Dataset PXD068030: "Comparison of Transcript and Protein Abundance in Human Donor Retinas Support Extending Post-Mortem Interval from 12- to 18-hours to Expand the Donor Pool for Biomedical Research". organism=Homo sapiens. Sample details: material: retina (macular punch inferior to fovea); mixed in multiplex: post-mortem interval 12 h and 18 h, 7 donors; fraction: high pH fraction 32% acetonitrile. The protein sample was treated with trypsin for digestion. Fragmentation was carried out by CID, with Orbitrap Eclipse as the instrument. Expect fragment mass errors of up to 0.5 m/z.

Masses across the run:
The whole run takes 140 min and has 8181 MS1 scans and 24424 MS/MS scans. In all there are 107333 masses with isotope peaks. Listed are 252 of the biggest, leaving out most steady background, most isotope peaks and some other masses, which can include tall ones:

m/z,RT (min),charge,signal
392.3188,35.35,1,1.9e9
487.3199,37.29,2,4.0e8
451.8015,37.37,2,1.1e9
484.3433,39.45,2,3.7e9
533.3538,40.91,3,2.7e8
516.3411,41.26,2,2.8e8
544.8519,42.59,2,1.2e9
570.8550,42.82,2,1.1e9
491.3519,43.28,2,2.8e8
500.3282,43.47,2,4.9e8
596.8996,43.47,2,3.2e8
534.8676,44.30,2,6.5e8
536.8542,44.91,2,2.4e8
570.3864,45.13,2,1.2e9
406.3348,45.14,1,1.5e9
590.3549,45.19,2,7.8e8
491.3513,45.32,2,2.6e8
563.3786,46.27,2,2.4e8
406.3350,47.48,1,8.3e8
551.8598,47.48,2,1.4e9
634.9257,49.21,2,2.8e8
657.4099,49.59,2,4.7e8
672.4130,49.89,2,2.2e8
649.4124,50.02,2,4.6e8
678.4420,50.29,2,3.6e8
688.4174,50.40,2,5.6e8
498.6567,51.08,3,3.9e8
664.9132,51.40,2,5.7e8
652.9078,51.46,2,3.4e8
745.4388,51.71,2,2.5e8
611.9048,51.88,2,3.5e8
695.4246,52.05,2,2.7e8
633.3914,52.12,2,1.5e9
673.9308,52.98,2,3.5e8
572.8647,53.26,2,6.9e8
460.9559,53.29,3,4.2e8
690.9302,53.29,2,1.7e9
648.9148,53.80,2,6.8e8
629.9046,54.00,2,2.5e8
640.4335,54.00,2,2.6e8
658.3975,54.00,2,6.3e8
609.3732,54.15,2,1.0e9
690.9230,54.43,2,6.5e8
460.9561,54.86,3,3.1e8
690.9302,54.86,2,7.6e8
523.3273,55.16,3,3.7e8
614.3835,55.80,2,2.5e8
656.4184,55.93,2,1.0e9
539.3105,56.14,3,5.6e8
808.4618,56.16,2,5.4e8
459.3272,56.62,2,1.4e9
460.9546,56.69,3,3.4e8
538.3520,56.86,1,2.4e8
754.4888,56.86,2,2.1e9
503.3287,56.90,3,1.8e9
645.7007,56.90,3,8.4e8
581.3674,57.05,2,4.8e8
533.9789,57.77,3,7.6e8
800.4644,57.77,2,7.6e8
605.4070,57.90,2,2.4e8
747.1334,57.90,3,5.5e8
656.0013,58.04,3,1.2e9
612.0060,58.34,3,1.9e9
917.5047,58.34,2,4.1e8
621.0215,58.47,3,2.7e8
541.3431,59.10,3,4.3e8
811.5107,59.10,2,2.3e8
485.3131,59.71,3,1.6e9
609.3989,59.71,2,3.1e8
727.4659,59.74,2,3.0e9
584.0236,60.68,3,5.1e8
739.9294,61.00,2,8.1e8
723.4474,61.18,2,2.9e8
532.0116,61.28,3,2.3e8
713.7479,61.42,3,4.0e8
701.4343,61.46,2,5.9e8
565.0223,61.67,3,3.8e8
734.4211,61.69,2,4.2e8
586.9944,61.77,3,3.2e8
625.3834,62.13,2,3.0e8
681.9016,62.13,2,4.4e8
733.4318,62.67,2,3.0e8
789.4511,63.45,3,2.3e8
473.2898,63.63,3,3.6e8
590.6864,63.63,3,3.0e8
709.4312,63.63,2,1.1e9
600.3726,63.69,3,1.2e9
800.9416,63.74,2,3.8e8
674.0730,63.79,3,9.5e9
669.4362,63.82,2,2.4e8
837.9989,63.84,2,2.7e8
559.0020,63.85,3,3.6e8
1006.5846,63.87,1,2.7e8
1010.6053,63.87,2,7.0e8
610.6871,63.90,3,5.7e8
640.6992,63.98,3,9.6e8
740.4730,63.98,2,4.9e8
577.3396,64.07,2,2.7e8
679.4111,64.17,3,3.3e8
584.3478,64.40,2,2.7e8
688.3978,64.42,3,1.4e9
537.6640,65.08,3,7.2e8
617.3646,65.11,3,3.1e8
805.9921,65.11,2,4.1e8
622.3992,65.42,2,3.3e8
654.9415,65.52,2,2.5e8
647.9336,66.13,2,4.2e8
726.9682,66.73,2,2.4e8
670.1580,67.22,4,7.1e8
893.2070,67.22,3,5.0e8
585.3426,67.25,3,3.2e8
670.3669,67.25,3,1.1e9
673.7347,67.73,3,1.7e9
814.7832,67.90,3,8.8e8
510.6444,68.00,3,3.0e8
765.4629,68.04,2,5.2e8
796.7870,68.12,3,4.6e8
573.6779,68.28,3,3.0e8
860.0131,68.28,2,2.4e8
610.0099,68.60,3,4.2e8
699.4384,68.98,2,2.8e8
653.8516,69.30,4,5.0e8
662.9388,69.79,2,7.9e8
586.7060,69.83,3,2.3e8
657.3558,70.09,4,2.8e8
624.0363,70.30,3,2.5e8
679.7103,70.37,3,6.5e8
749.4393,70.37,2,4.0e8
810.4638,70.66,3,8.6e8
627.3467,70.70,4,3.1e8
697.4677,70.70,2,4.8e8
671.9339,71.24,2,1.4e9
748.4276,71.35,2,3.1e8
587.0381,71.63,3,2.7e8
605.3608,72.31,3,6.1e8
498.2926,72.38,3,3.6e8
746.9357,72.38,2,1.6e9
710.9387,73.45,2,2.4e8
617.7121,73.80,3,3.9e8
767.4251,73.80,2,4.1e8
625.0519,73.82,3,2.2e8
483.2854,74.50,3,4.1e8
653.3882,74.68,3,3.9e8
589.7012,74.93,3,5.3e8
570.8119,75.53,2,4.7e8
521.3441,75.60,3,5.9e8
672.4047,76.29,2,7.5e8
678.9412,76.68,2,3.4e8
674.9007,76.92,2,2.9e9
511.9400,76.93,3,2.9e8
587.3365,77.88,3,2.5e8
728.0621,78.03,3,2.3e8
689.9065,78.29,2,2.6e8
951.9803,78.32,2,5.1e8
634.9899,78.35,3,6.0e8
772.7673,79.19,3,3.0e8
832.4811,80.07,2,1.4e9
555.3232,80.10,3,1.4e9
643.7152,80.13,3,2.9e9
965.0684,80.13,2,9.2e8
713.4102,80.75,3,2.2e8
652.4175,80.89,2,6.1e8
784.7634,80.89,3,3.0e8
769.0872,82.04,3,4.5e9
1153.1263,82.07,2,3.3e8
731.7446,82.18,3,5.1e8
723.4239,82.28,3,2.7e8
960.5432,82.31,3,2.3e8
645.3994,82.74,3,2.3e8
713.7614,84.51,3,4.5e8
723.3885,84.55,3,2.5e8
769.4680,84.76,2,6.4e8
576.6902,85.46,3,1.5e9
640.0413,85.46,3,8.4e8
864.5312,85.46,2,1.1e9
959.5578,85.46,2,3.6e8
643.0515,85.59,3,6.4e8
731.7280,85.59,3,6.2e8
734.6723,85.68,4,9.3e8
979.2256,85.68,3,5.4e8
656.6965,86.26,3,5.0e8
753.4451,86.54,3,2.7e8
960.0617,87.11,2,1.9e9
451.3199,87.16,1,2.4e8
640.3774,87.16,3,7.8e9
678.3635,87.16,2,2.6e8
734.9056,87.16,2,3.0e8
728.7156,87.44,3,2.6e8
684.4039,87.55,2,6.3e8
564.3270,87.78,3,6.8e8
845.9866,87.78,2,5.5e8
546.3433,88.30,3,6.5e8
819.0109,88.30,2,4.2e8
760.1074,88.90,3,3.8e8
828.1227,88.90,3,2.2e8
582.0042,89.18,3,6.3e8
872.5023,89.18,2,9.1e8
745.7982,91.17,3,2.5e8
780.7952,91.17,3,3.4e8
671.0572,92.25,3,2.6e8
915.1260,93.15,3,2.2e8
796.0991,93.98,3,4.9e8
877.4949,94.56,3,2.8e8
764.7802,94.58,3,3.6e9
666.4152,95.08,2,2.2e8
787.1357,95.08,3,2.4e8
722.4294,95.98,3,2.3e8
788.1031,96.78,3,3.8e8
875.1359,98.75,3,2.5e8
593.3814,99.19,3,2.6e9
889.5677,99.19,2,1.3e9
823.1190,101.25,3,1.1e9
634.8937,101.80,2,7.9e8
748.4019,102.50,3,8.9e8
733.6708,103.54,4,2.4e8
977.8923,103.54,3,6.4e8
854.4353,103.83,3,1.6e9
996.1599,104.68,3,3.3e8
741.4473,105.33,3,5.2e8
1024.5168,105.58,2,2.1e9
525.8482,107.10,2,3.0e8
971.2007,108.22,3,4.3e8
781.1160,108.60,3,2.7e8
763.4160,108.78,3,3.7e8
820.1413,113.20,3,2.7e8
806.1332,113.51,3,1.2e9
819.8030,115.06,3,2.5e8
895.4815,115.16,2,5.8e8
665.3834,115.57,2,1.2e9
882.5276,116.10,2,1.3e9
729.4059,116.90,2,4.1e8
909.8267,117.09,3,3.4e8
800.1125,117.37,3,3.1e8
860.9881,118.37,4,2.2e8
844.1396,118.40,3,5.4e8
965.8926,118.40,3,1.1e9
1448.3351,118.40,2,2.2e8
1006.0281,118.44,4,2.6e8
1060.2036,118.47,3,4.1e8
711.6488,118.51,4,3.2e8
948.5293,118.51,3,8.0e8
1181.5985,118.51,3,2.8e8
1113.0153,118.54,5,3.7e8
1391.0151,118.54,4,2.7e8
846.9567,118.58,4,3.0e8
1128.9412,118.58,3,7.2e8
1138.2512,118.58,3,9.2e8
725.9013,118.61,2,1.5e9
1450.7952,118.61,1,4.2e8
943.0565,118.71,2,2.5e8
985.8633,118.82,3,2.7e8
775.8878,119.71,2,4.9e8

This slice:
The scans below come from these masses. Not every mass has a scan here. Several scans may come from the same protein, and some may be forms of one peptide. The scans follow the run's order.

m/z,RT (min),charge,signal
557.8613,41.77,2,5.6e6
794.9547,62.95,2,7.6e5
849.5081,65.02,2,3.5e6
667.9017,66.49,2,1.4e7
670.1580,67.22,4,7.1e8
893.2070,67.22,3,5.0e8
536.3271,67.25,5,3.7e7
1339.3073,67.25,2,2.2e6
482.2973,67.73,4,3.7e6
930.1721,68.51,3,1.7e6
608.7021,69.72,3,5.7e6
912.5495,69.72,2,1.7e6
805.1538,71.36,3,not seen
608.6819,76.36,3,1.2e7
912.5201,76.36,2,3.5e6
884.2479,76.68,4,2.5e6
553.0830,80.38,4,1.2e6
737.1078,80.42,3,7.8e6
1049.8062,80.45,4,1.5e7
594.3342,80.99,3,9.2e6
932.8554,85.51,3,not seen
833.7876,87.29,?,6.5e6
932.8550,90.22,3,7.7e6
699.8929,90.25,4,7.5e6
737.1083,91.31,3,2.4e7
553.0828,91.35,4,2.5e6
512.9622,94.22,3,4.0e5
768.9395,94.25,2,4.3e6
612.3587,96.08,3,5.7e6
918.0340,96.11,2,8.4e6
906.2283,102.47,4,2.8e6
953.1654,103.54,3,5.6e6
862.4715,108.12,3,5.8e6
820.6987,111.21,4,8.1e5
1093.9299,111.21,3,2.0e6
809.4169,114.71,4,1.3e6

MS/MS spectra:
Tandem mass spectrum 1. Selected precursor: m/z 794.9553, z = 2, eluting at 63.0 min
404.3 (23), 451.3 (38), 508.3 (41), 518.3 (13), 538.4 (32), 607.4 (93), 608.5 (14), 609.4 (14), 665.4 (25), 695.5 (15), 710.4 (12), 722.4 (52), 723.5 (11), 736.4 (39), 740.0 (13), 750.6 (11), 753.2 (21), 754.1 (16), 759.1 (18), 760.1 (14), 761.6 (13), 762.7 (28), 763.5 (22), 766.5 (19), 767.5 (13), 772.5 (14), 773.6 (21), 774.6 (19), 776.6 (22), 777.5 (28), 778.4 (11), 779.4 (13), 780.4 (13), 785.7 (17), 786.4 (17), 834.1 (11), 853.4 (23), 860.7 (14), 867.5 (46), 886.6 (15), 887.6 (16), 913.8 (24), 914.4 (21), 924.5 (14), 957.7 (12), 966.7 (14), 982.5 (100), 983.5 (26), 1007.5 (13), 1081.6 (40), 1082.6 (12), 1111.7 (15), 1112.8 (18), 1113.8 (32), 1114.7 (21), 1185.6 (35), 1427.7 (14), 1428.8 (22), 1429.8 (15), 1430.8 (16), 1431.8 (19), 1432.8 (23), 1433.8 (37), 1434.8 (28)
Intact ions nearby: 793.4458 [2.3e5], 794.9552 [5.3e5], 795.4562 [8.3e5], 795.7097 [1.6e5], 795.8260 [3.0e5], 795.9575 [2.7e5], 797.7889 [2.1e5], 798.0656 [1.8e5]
Assignment: [TMTpro]-VNFAMN[Deamidated]VGK[TMTpro]
P(correct): 99%
Other contenders: n/a
Assigned peaks: 404.3 b1, 451.3 y1, 508.3 y2, 518.3 b2, 607.4 y3, 608.5 y3 iso1, 665.4 b3, 722.4 y4, 723.5 y4 iso1, 736.4 b4, 853.4 y5, 867.5 b5, 924.5 y6, 982.5 b6, 983.5 b6 iso1, 1081.6 b7, 1082.6 b7 iso1, 1185.6 y8

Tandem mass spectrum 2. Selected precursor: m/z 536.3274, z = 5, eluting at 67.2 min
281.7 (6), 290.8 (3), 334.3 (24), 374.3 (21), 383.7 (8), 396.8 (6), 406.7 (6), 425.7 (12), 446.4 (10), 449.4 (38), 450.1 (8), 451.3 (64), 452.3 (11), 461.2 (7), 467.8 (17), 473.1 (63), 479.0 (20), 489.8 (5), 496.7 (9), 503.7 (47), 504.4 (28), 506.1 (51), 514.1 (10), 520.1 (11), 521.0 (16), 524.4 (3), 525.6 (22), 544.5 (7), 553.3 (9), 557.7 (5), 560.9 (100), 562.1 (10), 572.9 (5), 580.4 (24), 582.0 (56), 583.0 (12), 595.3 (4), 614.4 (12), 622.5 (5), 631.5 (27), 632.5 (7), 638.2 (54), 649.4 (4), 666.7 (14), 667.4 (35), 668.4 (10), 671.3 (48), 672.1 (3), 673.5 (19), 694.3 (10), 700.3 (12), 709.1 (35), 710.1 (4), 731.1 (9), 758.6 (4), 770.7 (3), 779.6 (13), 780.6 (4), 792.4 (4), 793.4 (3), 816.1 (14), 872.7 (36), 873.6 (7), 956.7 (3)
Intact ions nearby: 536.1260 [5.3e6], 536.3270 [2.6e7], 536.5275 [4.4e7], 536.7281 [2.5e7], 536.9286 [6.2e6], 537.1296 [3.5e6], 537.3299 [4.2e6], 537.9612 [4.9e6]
Assignment: [TMTpro]-K[TMTpro]GVNLPGAAVDLPAVSEK[TMTpro]
P(correct): 99%
Other contenders: n/a
Assigned peaks: 290.8 y2 2+, 334.3 y3 2+, 383.7 y4 2+, 451.3 y1, 452.3 y1 iso1, 467.8 y6 2+, 504.4 b4 2+, 524.4 y7 2+, 560.9 b5 2+, 580.4 y2, 582.0 y8 2+, 631.5 y9 2+, 638.2 b7 2+, 649.4 y3-H2O, 667.4 y3, 668.4 y3 iso1, 673.5 b8 2+, 709.1 b9 2+, 731.1 y12 2+, 758.6 b10 2+, 779.6 y13 2+, 816.1 b11 2+, 872.7 b12 2+, 956.7 b14 2+

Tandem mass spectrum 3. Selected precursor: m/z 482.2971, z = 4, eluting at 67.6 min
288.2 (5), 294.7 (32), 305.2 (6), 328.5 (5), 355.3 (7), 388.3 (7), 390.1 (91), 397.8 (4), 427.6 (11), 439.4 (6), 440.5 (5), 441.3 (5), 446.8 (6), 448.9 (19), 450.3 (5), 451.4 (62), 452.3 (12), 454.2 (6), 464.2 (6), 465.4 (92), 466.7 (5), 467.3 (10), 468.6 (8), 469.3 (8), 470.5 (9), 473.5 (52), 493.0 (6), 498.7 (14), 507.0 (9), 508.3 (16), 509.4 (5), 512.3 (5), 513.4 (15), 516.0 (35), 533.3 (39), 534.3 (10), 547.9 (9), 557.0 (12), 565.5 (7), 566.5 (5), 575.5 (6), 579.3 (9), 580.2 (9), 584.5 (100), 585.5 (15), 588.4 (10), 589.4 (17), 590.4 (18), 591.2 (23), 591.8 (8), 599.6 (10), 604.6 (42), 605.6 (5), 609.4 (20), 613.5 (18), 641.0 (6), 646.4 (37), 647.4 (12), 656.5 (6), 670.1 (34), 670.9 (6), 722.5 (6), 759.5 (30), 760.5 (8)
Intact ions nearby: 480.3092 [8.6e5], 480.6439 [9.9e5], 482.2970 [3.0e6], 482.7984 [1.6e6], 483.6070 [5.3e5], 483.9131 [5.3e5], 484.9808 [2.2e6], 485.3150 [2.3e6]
Assignment: [TMTpro]-LDLIHESILHK[TMTpro]
P(correct): 99%
Other contenders: n/a
Assigned peaks: 294.7 y2 2+, 390.1 y7 3+, 448.9 b5 2+, 451.4 y1, 452.3 y1 iso1, 465.4 y9 3+, 513.4 b6 2+, 516.0 y6 2+, 533.3 b2, 534.3 b2 iso1, 547.9 b7-H2O 2+, 557.0 b7 2+, 584.5 y7 2+, 588.4 y2, 604.6 b8-H2O 2+, 613.5 b8 2+, 641.0 y8 2+, 646.4 b3, 647.4 b3 iso1, 670.1 b9 2+, 759.5 b4, 760.5 b4 iso1

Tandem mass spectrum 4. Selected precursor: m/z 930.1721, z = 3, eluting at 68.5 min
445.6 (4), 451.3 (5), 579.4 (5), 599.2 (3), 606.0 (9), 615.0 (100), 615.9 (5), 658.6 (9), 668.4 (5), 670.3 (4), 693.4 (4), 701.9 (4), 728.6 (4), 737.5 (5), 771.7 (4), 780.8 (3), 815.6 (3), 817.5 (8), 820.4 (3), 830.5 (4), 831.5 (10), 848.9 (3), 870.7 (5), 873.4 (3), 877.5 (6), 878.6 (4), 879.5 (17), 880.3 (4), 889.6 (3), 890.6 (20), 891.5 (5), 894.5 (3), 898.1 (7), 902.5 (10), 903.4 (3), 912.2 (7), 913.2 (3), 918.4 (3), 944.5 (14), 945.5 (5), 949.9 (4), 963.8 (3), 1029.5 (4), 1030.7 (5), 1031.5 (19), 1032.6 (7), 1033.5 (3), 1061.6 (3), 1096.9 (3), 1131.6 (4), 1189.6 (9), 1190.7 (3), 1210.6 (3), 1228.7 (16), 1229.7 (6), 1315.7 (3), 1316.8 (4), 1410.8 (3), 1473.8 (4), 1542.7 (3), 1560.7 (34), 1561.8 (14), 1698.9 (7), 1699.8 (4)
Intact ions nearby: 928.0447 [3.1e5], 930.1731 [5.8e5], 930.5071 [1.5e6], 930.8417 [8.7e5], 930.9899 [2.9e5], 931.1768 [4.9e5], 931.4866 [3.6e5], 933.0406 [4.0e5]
Assignment: [TMTpro]-SYLYLSPSGNSSPPGSPTLQK[TMTpro]
P(correct): 99%
Other contenders: n/a
Assigned peaks: 451.3 y1, 579.4 y2, 615.0 y9 2+, 658.6 y10 2+, 668.4 b3, 701.9 y11 2+, 737.5 b11 2+, 820.4 b13-H2O 2+, 831.5 b4, 879.5 y15 2+, 890.6 y5, 891.5 y5 iso1, 944.5 b5, 945.5 b5 iso1, 949.9 b16 2+, 1031.5 b6, 1032.6 b6 iso1, 1131.6 y8, 1210.6 y9-H2O, 1228.7 y9, 1229.7 y9 iso1, 1315.7 y10, 1473.8 b11, 1542.7 b12-H2O, 1560.7 b12, 1561.8 b12 iso1

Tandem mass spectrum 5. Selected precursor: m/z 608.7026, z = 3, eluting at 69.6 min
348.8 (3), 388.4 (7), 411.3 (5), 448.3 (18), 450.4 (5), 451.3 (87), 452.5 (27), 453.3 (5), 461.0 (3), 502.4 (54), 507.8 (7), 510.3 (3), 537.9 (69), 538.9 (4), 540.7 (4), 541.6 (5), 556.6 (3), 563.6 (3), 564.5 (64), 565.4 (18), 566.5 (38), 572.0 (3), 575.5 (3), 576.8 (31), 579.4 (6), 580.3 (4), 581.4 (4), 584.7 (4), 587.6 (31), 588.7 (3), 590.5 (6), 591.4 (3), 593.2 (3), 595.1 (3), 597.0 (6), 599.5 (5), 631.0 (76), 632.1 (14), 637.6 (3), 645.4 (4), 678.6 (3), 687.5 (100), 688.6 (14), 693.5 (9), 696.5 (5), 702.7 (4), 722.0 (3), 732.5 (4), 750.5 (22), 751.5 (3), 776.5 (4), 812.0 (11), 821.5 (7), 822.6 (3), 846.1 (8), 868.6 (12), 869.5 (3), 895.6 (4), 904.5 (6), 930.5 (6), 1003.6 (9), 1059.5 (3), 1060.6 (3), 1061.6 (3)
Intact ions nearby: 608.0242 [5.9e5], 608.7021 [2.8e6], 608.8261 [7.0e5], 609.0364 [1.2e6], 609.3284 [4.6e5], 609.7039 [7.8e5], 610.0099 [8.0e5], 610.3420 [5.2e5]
Assignment: [TMTpro]-VLQMQVAGELK[TMTpro]
P(correct): 99%
Other contenders: n/a
Assigned peaks: 411.3 y5 2+, 451.3 y1, 452.5 y1 iso1, 461.0 y6 2+, 502.4 b6 2+, 537.9 b7 2+, 564.5 y2, 565.4 y2 iso1, 566.5 b8 2+, 590.5 y8 2+, 631.0 b9 2+, 687.5 b10 2+, 693.5 y3, 732.5 y4-H2O, 750.5 y4, 751.5 y4 iso1, 776.5 b4, 821.5 y5, 822.6 y5 iso1, 904.5 b5, 1003.6 b6

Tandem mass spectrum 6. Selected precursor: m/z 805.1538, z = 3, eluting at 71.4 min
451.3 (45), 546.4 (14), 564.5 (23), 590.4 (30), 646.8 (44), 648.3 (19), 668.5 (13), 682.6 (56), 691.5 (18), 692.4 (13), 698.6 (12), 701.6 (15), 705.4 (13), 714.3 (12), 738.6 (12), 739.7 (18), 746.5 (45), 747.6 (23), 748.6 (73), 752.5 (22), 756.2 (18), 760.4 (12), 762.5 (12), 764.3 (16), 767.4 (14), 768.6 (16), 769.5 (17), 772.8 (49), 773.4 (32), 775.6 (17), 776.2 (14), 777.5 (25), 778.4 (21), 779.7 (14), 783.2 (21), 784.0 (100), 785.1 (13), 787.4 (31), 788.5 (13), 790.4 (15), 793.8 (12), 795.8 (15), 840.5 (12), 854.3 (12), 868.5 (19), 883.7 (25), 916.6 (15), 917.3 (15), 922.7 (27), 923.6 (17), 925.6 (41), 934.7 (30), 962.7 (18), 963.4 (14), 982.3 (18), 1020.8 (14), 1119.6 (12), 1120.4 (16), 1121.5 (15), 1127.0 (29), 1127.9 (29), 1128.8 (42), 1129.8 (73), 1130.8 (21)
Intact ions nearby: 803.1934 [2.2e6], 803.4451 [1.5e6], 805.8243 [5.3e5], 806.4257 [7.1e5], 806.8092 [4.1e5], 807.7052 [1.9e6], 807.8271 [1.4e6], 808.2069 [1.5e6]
Assignment: [TMTpro]-K[TMTpro]LESILAQDQDLK[TMTpro]
P(correct): 95%
Other contenders: n/a
Assigned peaks: 451.3 y1, 564.5 y2, 590.4 b5 2+, 646.8 b6 2+, 682.6 b7 2+, 746.5 b8 2+, 922.7 y5, 923.6 y5 iso1, 925.6 b11 2+, 962.7 b3-NH3, 982.3 b12 2+

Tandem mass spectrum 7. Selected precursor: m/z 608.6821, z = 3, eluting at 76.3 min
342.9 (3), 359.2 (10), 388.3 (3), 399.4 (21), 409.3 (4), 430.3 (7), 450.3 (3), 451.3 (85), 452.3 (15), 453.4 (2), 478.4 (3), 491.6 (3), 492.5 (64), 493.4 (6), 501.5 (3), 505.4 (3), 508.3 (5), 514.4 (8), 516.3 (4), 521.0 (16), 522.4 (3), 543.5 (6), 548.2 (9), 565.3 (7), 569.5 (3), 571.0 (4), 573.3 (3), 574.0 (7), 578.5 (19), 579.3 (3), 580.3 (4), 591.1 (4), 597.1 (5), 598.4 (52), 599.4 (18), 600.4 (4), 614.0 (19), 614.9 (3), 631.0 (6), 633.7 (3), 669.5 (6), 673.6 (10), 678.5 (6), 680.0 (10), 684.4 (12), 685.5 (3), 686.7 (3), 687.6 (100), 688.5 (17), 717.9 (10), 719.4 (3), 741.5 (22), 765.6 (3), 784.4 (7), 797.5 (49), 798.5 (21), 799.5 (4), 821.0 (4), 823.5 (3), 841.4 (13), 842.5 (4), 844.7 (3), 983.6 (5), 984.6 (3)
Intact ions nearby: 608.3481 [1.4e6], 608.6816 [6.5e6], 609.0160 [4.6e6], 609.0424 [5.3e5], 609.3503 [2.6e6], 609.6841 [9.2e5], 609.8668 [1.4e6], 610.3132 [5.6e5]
Assignment: [TMTpro]-PGGPALWGDAFK[TMTpro]
P(correct): 99%
Other contenders: n/a
Assigned peaks: 399.4 b6 2+, 451.3 y1, 452.3 y1 iso1, 492.5 b7 2+, 514.4 y6 2+, 516.3 b3, 521.0 b8 2+, 578.5 b9 2+, 598.4 y2, 599.4 y2 iso1, 614.0 b10 2+, 669.5 y3, 684.4 b5, 685.5 b5 iso1, 687.6 b11 2+, 784.4 y4, 797.5 b6, 798.5 b6 iso1, 823.5 y5-H2O, 841.4 y5, 842.5 y5 iso1, 983.6 b7, 984.6 b7 iso1

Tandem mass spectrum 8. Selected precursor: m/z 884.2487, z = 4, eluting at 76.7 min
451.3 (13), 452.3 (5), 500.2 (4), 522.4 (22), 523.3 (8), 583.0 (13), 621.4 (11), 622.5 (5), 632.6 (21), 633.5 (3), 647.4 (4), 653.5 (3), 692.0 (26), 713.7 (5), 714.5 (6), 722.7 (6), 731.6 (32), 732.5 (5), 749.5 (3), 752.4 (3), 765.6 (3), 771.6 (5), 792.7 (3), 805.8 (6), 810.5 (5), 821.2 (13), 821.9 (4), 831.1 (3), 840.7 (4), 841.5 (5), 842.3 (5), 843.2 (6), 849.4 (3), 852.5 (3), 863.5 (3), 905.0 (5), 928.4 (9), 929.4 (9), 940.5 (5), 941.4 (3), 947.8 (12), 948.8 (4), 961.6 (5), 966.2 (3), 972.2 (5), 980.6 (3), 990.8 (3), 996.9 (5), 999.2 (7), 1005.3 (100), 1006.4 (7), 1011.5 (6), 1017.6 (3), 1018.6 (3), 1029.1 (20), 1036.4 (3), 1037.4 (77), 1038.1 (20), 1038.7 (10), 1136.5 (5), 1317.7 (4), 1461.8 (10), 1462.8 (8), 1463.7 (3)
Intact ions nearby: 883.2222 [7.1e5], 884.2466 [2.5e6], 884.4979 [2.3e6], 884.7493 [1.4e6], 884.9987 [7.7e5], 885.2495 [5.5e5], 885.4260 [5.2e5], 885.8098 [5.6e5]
Assignment: [TMTpro]-ATGSPVSIFVYDVK[TMTpro]PGAEEQTQVAK[TMTpro]
P(correct): 90%
Other contenders: n/a
Assigned peaks: 451.3 y1, 452.3 y1 iso1, 522.4 y2, 523.3 y2 iso1, 583.0 b9 2+, 621.4 y3 or b4, 632.6 b10 2+, 731.6 y11 2+ or y4-H2O, 749.5 y4, 771.6 b12 2+, 821.2 b13 2+, 947.8 y12 2+, 961.6 y6-NH3, 1017.6 b8, 1037.4 b14 2+, 1461.8 y11, 1462.8 y11 iso1

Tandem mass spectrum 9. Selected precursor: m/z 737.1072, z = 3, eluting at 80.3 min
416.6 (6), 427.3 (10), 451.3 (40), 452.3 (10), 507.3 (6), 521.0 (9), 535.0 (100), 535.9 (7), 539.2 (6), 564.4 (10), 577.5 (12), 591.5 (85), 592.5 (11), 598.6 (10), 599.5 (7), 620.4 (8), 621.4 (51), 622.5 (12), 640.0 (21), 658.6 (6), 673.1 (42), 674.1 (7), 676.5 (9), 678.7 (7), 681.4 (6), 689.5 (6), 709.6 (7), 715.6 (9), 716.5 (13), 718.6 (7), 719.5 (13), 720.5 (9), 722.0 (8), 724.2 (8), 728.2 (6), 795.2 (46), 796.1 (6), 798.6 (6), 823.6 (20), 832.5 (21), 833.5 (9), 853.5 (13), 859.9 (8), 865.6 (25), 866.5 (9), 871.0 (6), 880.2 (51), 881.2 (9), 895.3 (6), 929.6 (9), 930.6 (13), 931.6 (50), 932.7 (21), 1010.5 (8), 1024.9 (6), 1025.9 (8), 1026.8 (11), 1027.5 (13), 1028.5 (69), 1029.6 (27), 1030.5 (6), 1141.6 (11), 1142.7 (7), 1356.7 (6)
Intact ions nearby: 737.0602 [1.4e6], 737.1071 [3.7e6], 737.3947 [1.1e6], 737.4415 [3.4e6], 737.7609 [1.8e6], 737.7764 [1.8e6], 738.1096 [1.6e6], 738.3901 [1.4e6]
Assignment: [TMTpro]-ITTIVVHIYEDGIK[TMTpro]
P(correct): 99%
Other contenders: n/a
Assigned peaks: 451.3 y1, 452.3 y1 iso1, 535.0 b7 2+, 564.4 y2, 591.5 b8 2+, 620.4 b3, 621.4 y3, 622.5 y3 iso1, 640.0 y8 2+, 673.1 b9 2+, 689.5 y9 2+, 715.6 b4-H2O, 795.2 b11 2+, 823.6 b12 2+, 832.5 b5, 833.5 b5 iso1, 865.6 y5, 866.5 y5 iso1, 871.0 b13-H2O 2+, 880.2 b13 2+, 931.6 b6, 932.7 b6 iso1, 1010.5 y6-H2O, 1028.5 y6, 1029.6 y6 iso1, 1141.6 y7, 1142.7 y7 iso1

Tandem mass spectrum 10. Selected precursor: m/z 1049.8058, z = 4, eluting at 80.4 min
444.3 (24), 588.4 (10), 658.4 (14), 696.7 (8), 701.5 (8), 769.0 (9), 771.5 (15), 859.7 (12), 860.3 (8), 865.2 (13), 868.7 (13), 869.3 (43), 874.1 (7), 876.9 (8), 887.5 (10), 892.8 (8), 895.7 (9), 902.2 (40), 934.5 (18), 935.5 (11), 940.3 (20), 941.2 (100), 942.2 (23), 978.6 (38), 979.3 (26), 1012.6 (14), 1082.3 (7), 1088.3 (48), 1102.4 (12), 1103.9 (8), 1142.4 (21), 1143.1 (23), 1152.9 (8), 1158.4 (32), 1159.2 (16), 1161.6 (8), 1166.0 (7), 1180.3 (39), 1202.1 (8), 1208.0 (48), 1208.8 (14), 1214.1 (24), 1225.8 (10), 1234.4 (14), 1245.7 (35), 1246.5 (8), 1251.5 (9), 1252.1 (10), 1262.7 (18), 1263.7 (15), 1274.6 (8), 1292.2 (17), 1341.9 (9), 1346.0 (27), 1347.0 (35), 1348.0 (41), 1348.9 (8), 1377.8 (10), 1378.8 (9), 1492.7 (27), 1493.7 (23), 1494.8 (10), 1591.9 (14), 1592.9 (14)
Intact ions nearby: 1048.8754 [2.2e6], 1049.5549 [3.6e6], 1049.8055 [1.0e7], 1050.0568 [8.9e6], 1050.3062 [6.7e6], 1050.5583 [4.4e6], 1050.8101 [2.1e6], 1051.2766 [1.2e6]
Assignment: unassigned

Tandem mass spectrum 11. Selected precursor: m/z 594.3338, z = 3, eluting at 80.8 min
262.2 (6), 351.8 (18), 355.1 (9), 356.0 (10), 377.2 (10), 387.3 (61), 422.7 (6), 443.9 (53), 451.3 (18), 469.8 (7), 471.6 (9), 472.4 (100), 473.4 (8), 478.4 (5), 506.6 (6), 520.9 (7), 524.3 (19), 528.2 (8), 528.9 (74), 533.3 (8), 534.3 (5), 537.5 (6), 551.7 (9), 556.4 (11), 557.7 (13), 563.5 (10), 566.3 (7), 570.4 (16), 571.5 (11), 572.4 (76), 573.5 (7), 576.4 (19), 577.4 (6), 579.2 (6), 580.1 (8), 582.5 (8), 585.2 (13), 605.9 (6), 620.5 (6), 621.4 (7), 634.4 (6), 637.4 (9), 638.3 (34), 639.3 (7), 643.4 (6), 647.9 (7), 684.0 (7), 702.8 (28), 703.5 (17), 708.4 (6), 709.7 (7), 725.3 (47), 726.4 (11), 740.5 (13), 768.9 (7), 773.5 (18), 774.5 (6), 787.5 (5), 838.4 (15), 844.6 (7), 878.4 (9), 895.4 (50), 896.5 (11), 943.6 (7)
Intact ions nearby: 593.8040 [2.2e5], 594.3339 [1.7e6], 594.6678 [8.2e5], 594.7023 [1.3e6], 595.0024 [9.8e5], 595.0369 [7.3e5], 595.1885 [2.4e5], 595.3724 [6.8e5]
Assignment: [TMTpro]-GLVQALGLSNFN[Deamidated]SR
P(correct): 80%
Other contenders: [TMTpro]-GLVQALGLSN[Deamidated]FNSR (10%)
Assigned peaks, taking the likeliest candidate: 262.2 y2, 377.2 y3, 387.3 b5 2+, 443.9 b6 2+, 472.4 b7 2+, 524.3 y4, 528.9 b8 2+, 556.4 b3-H2O, 563.5 b9-H2O 2+, 572.4 b9 2+, 638.3 y5, 639.3 y5 iso1, 702.8 b11 2+, 708.4 y6-NH3, 725.3 y6, 726.4 y6 iso1, 773.5 b5, 774.5 b5 iso1, 838.4 y7, 878.4 y8-NH3, 895.4 y8, 896.5 y8 iso1, 943.6 b7

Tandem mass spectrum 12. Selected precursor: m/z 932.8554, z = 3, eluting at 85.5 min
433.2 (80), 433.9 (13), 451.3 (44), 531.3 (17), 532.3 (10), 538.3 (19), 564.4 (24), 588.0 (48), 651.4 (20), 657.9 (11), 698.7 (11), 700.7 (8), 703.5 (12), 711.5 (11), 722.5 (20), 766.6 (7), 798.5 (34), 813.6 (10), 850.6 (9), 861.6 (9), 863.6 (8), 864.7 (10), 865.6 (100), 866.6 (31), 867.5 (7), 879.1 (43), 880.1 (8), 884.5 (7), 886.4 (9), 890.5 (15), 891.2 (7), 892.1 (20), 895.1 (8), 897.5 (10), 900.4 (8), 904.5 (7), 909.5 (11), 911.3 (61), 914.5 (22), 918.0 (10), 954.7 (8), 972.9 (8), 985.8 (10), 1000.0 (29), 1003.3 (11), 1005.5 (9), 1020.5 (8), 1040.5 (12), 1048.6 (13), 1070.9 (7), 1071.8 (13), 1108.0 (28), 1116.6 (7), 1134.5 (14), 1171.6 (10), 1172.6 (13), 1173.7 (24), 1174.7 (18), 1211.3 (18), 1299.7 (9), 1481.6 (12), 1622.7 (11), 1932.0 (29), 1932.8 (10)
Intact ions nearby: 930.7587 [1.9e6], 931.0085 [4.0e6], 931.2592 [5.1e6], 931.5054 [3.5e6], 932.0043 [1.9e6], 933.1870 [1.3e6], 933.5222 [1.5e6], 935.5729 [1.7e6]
Assignment: [TMTpro]-AGK[TMTpro]PVIC[Trioxidation]ATQMLESM[Oxidation]IK[TMTpro]
P(correct): 85%
Other contenders: n/a
Assigned peaks: 433.2 b2 or b3 2+, 451.3 y1, 531.3 b5 2+, 564.4 y2, 588.0 b6 2+, 698.7 b8 2+, 700.7 y9 2+, 711.5 y3, 798.5 y4, 813.6 b10 2+, 865.6 b3, 866.6 b3 iso1, 879.1 b11 2+, 918.0 y13 2+, 1000.0 b13 2+, 1040.5 y6, 1108.0 b15-H2O 2+, 1171.6 y7, 1173.7 b16 2+ or y15-H2O 2+, 1211.3 y16 2+, 1299.7 y8, 1622.7 y11, 1932.0 y14, 1932.8 y14 iso1

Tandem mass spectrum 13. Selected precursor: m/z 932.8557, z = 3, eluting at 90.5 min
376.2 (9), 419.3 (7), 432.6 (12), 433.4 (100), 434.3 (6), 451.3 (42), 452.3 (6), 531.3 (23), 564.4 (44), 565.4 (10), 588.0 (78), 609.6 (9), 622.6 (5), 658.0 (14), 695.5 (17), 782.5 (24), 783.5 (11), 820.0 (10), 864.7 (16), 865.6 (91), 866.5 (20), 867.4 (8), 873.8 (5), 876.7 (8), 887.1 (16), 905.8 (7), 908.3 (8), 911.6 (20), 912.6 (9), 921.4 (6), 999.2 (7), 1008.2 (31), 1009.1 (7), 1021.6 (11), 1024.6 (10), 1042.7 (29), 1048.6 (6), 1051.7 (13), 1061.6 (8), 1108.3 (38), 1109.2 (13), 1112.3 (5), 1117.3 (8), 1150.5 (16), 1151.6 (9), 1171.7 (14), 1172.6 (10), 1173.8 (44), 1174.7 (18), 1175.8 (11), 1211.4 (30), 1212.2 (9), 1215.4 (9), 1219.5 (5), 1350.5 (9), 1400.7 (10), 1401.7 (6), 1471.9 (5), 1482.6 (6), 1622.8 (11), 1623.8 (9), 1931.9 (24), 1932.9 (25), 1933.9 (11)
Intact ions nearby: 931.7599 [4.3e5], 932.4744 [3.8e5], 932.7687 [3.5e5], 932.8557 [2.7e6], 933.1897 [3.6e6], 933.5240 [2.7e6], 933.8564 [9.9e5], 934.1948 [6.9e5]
Same precursor as scan 12, but 5 min later. A modification may sit on another residue here, which would move the fragments between the two sites. Recurring here: scan 12's b5 2+, b6 2+, y1, y2, y7, y11, y14 and y16 2+.
Assignment: [TMTpro]-AGK[TMTpro]PVIC[Trioxidation]ATQM[Oxidation]LESMIK[TMTpro]
P(correct): 90%
Other contenders: n/a
Assigned peaks: 376.2 b1, 451.3 y1, 452.3 y1 iso1, 531.3 b5 2+, 564.4 y2, 565.4 y2 iso1, 588.0 b6 2+, 695.5 y3, 782.5 y4, 783.5 y4 iso1, 865.6 b3, 866.5 b3 iso1, 887.1 b11 2+, 911.6 y5, 912.6 y5 iso1, 999.2 b13-H2O 2+, 1008.2 b13 2+, 1024.6 y6, 1042.7 b14-H2O 2+, 1051.7 b14 2+, 1061.6 b5, 1108.3 b15-H2O 2+, 1117.3 b15 2+, 1171.7 y7, 1172.6 y7 iso1, 1173.8 b16 2+, 1211.4 y16 2+, 1400.7 y9, 1401.7 y9 iso1, 1471.9 y10, 1622.8 y11, 1623.8 y11 iso1, 1931.9 y14, 1932.9 y14 iso1

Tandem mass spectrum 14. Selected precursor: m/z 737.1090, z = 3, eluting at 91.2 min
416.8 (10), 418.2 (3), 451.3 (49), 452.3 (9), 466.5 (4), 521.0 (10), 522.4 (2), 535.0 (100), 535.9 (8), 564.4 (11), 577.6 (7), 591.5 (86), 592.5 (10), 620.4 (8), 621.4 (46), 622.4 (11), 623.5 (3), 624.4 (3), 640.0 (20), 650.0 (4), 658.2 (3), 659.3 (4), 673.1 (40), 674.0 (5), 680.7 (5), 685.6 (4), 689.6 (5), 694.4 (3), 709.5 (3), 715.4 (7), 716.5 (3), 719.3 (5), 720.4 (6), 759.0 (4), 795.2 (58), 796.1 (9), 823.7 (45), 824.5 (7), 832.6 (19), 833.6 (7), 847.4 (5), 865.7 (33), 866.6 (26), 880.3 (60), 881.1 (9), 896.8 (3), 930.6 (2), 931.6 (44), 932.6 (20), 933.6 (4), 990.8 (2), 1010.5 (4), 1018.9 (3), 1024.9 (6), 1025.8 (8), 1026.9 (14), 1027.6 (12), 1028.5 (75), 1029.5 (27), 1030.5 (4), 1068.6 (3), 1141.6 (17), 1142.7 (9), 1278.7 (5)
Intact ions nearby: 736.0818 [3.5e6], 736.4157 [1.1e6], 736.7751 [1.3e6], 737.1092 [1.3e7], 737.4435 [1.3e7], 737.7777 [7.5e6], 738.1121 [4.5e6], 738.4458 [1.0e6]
Same precursor as scan 9, but 11 min later. Shared peaks include that scan's b13 2+, y1, y2, y3, y6, y7, y8 2+ and y9 2+.
Assignment: [TMTpro]-ITTIVVHIYEDGIK[TMTpro]
P(correct): 99%
Other contenders: n/a
Assigned peaks: 416.8 b5 2+, 418.2 b1, 451.3 y1, 452.3 y1 iso1, 535.0 b7 2+, 564.4 y2, 591.5 b8 2+, 620.4 b3, 621.4 y3, 622.4 y3 iso1, 640.0 y8 2+, 673.1 b9 2+, 689.6 y9 2+, 715.4 b4-H2O, 716.5 b4-H2O iso1, 795.2 b11 2+, 823.7 b12 2+, 832.6 b5, 833.6 b5 iso1, 847.4 y5-H2O, 880.3 b13 2+, 931.6 b6, 932.6 b6 iso1, 1010.5 y6-H2O, 1028.5 y6, 1029.5 y6 iso1, 1068.6 b7, 1141.6 y7, 1142.7 y7 iso1, 1278.7 y8

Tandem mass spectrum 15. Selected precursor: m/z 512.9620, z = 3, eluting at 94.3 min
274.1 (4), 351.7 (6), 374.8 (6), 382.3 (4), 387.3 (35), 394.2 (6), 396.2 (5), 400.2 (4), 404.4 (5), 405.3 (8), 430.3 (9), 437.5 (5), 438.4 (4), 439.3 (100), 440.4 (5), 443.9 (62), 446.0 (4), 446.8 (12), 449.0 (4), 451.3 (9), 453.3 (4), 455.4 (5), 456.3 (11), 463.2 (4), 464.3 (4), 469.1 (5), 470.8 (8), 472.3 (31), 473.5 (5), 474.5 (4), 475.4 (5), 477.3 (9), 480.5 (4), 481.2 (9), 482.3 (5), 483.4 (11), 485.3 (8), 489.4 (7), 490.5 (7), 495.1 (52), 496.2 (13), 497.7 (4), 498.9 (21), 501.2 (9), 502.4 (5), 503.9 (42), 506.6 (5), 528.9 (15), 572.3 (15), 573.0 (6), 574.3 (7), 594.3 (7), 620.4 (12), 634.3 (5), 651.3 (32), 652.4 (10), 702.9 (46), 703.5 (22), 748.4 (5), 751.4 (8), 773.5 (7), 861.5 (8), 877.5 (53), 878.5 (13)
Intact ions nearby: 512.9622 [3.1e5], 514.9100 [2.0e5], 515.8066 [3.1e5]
Assignment: [TMTpro]-GLVQALGLSNFN
P(correct): 90%
Other contenders: n/a
Assigned peaks: 394.2 y3, 443.9 b6 2+, 472.3 b7 2+, 475.4 b2, 481.2 y4, 528.9 b8 2+, 572.3 b9 2+, 574.3 b3, 594.3 y5, 620.4 b10-H2O 2+, 651.3 y6, 652.4 y6 iso1, 702.9 b11 2+, 773.5 b5

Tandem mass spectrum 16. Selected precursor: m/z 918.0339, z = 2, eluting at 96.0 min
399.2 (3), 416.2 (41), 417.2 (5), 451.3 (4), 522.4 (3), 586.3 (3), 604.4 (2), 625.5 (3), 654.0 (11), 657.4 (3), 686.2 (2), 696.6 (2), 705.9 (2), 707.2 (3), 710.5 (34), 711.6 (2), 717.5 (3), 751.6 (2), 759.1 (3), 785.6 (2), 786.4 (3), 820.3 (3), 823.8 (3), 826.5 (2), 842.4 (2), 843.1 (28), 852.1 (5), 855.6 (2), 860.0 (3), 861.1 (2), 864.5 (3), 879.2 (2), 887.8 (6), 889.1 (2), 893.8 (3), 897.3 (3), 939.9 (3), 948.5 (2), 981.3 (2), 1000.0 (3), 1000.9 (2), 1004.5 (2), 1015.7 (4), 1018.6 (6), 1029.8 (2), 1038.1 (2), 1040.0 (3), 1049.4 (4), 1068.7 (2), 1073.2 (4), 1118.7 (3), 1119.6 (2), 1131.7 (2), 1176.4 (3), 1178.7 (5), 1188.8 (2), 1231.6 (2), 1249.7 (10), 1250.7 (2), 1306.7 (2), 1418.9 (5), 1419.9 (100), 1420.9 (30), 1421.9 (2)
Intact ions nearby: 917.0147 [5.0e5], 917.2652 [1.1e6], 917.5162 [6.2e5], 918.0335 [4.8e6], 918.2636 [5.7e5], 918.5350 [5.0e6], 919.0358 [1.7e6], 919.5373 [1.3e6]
Assignment: [TMTpro]-SLVIGLQYAGIPSVN
P(correct): 99%
Other contenders: n/a
Assigned peaks: 399.2 y4-NH3, 416.2 y4, 417.2 y4 iso1, 586.3 y6, 604.4 b3, 657.4 y7, 717.5 b4, 948.5 y9, 1015.7 b7, 1118.7 y11, 1119.6 y11 iso1, 1178.7 b8, 1231.6 y12, 1249.7 b9, 1250.7 b9 iso1, 1419.9 b11, 1420.9 b11 iso1

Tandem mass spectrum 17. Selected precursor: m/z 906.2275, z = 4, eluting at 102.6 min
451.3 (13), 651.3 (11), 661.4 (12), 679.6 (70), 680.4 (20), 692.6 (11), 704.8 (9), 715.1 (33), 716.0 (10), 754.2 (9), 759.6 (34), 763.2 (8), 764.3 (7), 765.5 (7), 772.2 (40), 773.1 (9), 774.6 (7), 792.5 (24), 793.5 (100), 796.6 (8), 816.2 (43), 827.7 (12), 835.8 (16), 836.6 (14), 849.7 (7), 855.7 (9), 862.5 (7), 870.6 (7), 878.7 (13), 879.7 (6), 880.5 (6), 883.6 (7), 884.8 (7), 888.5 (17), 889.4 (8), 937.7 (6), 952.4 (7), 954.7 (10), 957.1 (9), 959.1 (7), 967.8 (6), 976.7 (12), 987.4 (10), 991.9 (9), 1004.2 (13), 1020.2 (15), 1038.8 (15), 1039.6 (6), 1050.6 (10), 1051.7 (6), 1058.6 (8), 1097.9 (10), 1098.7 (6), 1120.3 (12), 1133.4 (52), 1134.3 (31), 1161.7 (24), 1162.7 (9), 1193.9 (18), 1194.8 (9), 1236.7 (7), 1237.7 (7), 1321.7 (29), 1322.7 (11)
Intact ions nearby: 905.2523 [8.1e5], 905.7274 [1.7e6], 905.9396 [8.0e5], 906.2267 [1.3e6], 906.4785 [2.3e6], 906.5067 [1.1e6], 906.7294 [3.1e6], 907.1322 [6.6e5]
Assignment: [TMTpro]-LGLALN[Deamidated]YSVFYYEIQNAPEQAC[Carbamidomethyl]HLAK[TMTpro]
P(correct): 75%
Other contenders: n/a
Assigned peaks: 451.3 y1, 679.6 y9 2+, 715.1 y10 2+, 754.2 b5-H2O or y4-H2O, 772.2 y4 or b5, 835.8 y12 2+, 957.1 y14 2+, 976.7 b14 2+, 1038.8 y15 2+, 1097.9 b16 2+, 1120.3 y16 2+ or b8-NH3, 1133.4 b17 2+, 1193.9 y17 2+

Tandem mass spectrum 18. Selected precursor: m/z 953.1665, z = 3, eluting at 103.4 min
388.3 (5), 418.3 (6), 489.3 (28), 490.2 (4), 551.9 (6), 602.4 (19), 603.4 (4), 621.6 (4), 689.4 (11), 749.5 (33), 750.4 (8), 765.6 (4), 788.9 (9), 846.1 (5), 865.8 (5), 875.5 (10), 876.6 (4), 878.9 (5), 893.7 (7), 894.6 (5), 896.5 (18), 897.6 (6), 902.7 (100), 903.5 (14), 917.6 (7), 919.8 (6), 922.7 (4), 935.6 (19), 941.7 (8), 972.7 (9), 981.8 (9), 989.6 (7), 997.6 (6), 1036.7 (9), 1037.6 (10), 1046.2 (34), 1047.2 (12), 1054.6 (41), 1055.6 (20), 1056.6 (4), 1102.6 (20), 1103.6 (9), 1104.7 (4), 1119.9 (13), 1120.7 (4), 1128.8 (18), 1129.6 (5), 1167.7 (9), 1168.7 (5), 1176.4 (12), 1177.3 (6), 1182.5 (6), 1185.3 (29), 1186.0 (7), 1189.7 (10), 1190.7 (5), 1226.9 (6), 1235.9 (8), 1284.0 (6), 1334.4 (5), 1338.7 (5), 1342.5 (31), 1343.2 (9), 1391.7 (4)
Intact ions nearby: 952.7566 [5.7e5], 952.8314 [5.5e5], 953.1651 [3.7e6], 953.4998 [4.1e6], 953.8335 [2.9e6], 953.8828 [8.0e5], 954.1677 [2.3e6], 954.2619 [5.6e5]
Assignment: [TMTpro]-IN[Deamidated]GVWNLSSDQGNLGTFFITNVR
P(correct): 95%
Other contenders: n/a
Assigned peaks: 388.3 y3, 418.3 b1, 489.3 y4, 490.2 y4 iso1, 602.4 y5, 603.4 y5 iso1, 689.4 b4, 749.5 y6, 750.4 y6 iso1, 788.9 b12 2+, 846.1 b13 2+, 875.5 b5, 876.6 b5 iso1, 896.5 y7, 897.6 y7 iso1, 902.7 b14 2+, 972.7 b16-H2O 2+, 981.8 b16 2+, 989.6 b6, 997.6 y8, 1036.7 y9-H2O, 1037.6 y9-NH3, 1046.2 b17-H2O 2+, 1054.6 y9, 1055.6 y9 iso1, 1102.6 b7, 1103.6 b7 iso1, 1119.9 b18-H2O 2+, 1128.8 b18 2+, 1167.7 y10, 1168.7 y10 iso1, 1176.4 b19-H2O 2+, 1185.3 b19 2+, 1189.7 b8, 1190.7 b8 iso1, 1235.9 b20 2+, 1338.7 y12, 1342.5 b22 2+, 1391.7 b10

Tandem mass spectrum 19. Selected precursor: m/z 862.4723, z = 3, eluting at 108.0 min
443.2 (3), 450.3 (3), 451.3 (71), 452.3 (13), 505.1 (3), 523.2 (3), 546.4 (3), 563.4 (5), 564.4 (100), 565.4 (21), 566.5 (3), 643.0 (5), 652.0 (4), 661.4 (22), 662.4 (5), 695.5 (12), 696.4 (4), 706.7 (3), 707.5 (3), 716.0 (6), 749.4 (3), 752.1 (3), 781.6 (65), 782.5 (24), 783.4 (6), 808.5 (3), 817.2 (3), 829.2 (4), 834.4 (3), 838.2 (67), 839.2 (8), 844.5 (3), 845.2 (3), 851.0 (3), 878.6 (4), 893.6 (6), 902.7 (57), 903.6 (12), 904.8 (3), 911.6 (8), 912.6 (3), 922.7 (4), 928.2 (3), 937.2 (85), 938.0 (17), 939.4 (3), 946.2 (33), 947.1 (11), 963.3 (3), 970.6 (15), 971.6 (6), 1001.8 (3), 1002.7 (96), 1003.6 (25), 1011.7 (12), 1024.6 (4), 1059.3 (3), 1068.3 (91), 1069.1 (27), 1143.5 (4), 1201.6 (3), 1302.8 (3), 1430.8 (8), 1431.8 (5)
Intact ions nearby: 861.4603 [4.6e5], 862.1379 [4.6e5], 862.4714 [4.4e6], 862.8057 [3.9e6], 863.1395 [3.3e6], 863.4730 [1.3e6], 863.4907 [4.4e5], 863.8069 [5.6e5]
Against scan 13, the neutral mass is about 211.15 Da lighter. Recurring here: that scan's y1, y2, y3, y4, y5 and y6. Shifted by that mass, divided by the ion's charge: that scan's b11 2+ to 781.6, b13 2+ to 902.7, b14 2+ to 946.2, b15 2+ to 1011.7, b16 2+ to 1068.3.
Assignment: [TMTpro]-AGK[Succinyl]PVIC[Carbamidomethyl]ATQMLESMIK[TMTpro]
P(correct): 85%
Other contenders: n/a
Assigned peaks: 451.3 y1, 452.3 y1 iso1, 546.4 y2-H2O, 564.4 y2, 565.4 y2 iso1, 652.0 b9 2+, 661.4 b3, 662.4 b3 iso1, 695.5 y3, 696.4 y3 iso1, 716.0 b10 2+, 781.6 b11 2+, 782.5 y4, 783.4 y4 iso1, 808.5 y11 2+, 838.2 b12 2+, 902.7 b13 2+, 911.6 y5, 912.6 y5 iso1, 937.2 b14-H2O 2+, 946.2 b14 2+, 970.6 b6, 971.6 b6 iso1, 1002.7 b15-H2O 2+, 1011.7 b15 2+, 1024.6 y6, 1068.3 b16 2+, 1201.6 b8, 1302.8 b9, 1430.8 b10, 1431.8 b10 iso1

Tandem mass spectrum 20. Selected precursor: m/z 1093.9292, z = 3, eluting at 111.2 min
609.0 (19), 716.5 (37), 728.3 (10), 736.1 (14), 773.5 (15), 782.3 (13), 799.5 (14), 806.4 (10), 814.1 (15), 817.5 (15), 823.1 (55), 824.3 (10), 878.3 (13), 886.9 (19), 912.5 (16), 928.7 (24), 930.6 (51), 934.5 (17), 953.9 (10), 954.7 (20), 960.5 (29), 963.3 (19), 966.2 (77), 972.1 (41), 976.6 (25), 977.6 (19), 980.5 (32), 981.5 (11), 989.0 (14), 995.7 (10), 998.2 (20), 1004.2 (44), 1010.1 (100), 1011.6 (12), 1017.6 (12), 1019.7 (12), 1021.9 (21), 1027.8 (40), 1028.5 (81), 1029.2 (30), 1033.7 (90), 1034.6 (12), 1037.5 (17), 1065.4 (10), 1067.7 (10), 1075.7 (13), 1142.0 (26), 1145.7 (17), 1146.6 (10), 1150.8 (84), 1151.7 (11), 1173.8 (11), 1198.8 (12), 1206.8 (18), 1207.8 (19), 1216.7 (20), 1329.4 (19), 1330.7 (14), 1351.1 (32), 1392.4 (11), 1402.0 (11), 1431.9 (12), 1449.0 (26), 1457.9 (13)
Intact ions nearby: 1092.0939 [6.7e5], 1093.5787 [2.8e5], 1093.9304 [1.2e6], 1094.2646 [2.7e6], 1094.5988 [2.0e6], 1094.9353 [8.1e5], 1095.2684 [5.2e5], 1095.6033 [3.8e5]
Assignment: [TMTpro]-ALTQVLSQANTGGVQSTLLLNNEGSLLAY
P(correct): 90%
Other contenders: n/a
Assigned peaks: 716.5 b11 2+, 799.5 b5-H2O, 814.1 b14-H2O 2+, 817.5 b5, 823.1 b14 2+, 930.6 b6 or b16 2+, 972.1 b17-H2O 2+, 980.5 y9, 981.5 y9 iso1, 1017.6 b7, 1028.5 b18-H2O 2+, 1145.7 b8, 1146.6 b8 iso1, 1150.8 b20 2+, 1198.8 b9-H2O or b21-H2O 2+, 1206.8 y11, 1207.8 b21 2+, 1216.7 b9, 1329.4 b23 2+, 1330.7 b10, 1392.4 b25-H2O 2+, 1431.9 b11, 1449.0 b26-H2O 2+, 1457.9 b26 2+

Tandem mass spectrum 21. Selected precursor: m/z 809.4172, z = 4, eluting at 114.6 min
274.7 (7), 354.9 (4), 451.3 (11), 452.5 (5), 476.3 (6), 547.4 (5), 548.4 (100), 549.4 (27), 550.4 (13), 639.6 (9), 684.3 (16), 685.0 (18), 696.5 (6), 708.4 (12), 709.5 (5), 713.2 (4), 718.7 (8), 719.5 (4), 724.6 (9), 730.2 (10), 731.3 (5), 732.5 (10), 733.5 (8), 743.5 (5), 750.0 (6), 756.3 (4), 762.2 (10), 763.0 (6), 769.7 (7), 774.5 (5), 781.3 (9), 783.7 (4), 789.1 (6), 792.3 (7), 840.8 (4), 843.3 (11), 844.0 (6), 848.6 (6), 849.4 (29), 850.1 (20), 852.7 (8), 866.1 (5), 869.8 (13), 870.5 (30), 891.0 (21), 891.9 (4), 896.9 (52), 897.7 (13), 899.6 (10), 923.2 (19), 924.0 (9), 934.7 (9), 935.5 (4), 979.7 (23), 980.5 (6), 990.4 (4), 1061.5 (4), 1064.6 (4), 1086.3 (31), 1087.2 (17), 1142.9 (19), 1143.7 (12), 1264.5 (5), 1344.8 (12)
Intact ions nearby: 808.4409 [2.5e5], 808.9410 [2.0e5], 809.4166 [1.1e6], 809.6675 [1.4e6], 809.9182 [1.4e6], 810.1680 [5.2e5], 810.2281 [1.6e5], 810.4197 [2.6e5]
Assignment: [TMTpro]-QEGIATSDNFMQAFLNVLDQC[Carbamidomethyl]PK[TMTpro]
P(correct): 90%
Other contenders: n/a
Assigned peaks: 274.7 y2 2+, 354.9 y3 2+, 451.3 y1, 476.3 y5 2+, 548.4 y2, 549.4 y2 iso1, 639.6 y8 2+, 684.3 b10 2+, 708.4 y3, 709.5 y3 iso1, 732.5 b4, 750.0 b11 2+, 769.7 y10 2+, 849.4 b13 2+, 923.2 b14 2+, 934.7 y13 2+, 979.7 b15 2+, 1064.6 y6, 1086.3 b17 2+, 1142.9 b18 2+

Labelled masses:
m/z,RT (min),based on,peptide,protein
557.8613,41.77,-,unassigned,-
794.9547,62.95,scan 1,[TMTpro]-VNFAMN[Deamidated]VGK[TMTpro],PKM
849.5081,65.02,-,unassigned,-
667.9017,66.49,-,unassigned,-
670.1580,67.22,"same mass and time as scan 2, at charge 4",[TMTpro]-K[TMTpro]GVNLPGAAVDLPAVSEK[TMTpro],PKM
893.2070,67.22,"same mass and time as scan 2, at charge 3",[TMTpro]-K[TMTpro]GVNLPGAAVDLPAVSEK[TMTpro],PKM
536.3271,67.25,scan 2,[TMTpro]-K[TMTpro]GVNLPGAAVDLPAVSEK[TMTpro],PKM
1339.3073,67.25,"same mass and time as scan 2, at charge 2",[TMTpro]-K[TMTpro]GVNLPGAAVDLPAVSEK[TMTpro],PKM
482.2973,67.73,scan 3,[TMTpro]-LDLIHESILHK[TMTpro],EIF4G2
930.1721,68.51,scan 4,[TMTpro]-SYLYLSPSGNSSPPGSPTLQK[TMTpro],TPD52
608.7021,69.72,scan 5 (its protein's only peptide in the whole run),[TMTpro]-VLQMQVAGELK[TMTpro],ZNF593OS (rests on one peptide)
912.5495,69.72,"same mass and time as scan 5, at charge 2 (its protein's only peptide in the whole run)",[TMTpro]-VLQMQVAGELK[TMTpro],ZNF593OS (rests on one peptide)
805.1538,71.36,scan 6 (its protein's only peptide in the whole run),[TMTpro]-K[TMTpro]LESILAQDQDLK[TMTpro],DDX10 (rests on one peptide)
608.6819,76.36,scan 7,[TMTpro]-PGGPALWGDAFK[TMTpro],NIPSNAP3A
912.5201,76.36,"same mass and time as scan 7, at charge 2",[TMTpro]-PGGPALWGDAFK[TMTpro],NIPSNAP3A
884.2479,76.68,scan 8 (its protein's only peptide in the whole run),[TMTpro]-ATGSPVSIFVYDVK[TMTpro]PGAEEQTQVAK[TMTpro],SCYL1 (rests on one peptide)
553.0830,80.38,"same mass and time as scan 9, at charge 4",[TMTpro]-ITTIVVHIYEDGIK[TMTpro],PDC
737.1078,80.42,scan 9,[TMTpro]-ITTIVVHIYEDGIK[TMTpro],PDC
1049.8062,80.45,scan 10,unassigned,-
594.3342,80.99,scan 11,[TMTpro]-GLVQALGLSNFN[Deamidated]SR (site uncertain),AKR1A1
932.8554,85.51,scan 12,[TMTpro]-AGK[TMTpro]PVIC[Trioxidation]ATQMLESM[Oxidation]IK[TMTpro],PKM
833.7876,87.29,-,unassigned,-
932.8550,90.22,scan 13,[TMTpro]-AGK[TMTpro]PVIC[Trioxidation]ATQM[Oxidation]LESMIK[TMTpro],PKM
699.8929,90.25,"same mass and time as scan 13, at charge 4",[TMTpro]-AGK[TMTpro]PVIC[Trioxidation]ATQM[Oxidation]LESMIK[TMTpro],PKM
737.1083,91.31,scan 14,[TMTpro]-ITTIVVHIYEDGIK[TMTpro],PDC
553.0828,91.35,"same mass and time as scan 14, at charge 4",[TMTpro]-ITTIVVHIYEDGIK[TMTpro],PDC
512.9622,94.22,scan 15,[TMTpro]-GLVQALGLSNFN,AKR1A1
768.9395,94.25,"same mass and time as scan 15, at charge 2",[TMTpro]-GLVQALGLSNFN,AKR1A1
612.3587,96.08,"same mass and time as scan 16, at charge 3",[TMTpro]-SLVIGLQYAGIPSVN,SYN1
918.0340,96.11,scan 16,[TMTpro]-SLVIGLQYAGIPSVN,SYN1
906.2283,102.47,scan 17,[TMTpro]-LGLALN[Deamidated]YSVFYYEIQNAPEQAC[Carbamidomethyl]HLAK[TMTpro] (uncertain),"YWHAG, if the peptide is right"
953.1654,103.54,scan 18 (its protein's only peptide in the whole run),[TMTpro]-IN[Deamidated]GVWNLSSDQGNLGTFFITNVR,BBS5 (rests on one peptide)
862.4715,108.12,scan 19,[TMTpro]-AGK[Succinyl]PVIC[Carbamidomethyl]ATQMLESMIK[TMTpro],PKM
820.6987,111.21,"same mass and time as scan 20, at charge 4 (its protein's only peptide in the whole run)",[TMTpro]-ALTQVLSQANTGGVQSTLLLNNEGSLLAY,LAMTOR2 (rests on one peptide)
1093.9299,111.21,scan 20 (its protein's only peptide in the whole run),[TMTpro]-ALTQVLSQANTGGVQSTLLLNNEGSLLAY,LAMTOR2 (rests on one peptide)
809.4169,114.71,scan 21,[TMTpro]-QEGIATSDNFMQAFLNVLDQC[Carbamidomethyl]PK[TMTpro],EIF4G2

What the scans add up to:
- Scans 1, 2, 12, 13 and 19: 3 peptides of Pyruvate kinase PKM (PKM, P14618). These scans cover residues 207-224, 320-336 and 490-498 of its 531 residues.
- Scans 3 and 21: 2 peptides of Eukaryotic translation initiation factor 4 gamma 2 (EIF4G2, P78344). These scans cover residues 220-230 and 609-631 of its 907 residues.
- Scans 11 and 15: 2 peptides of Aldo-keto reductase family 1 member A1 (AKR1A1, P14550). These scans cover residues 154-167 of its 325 residues.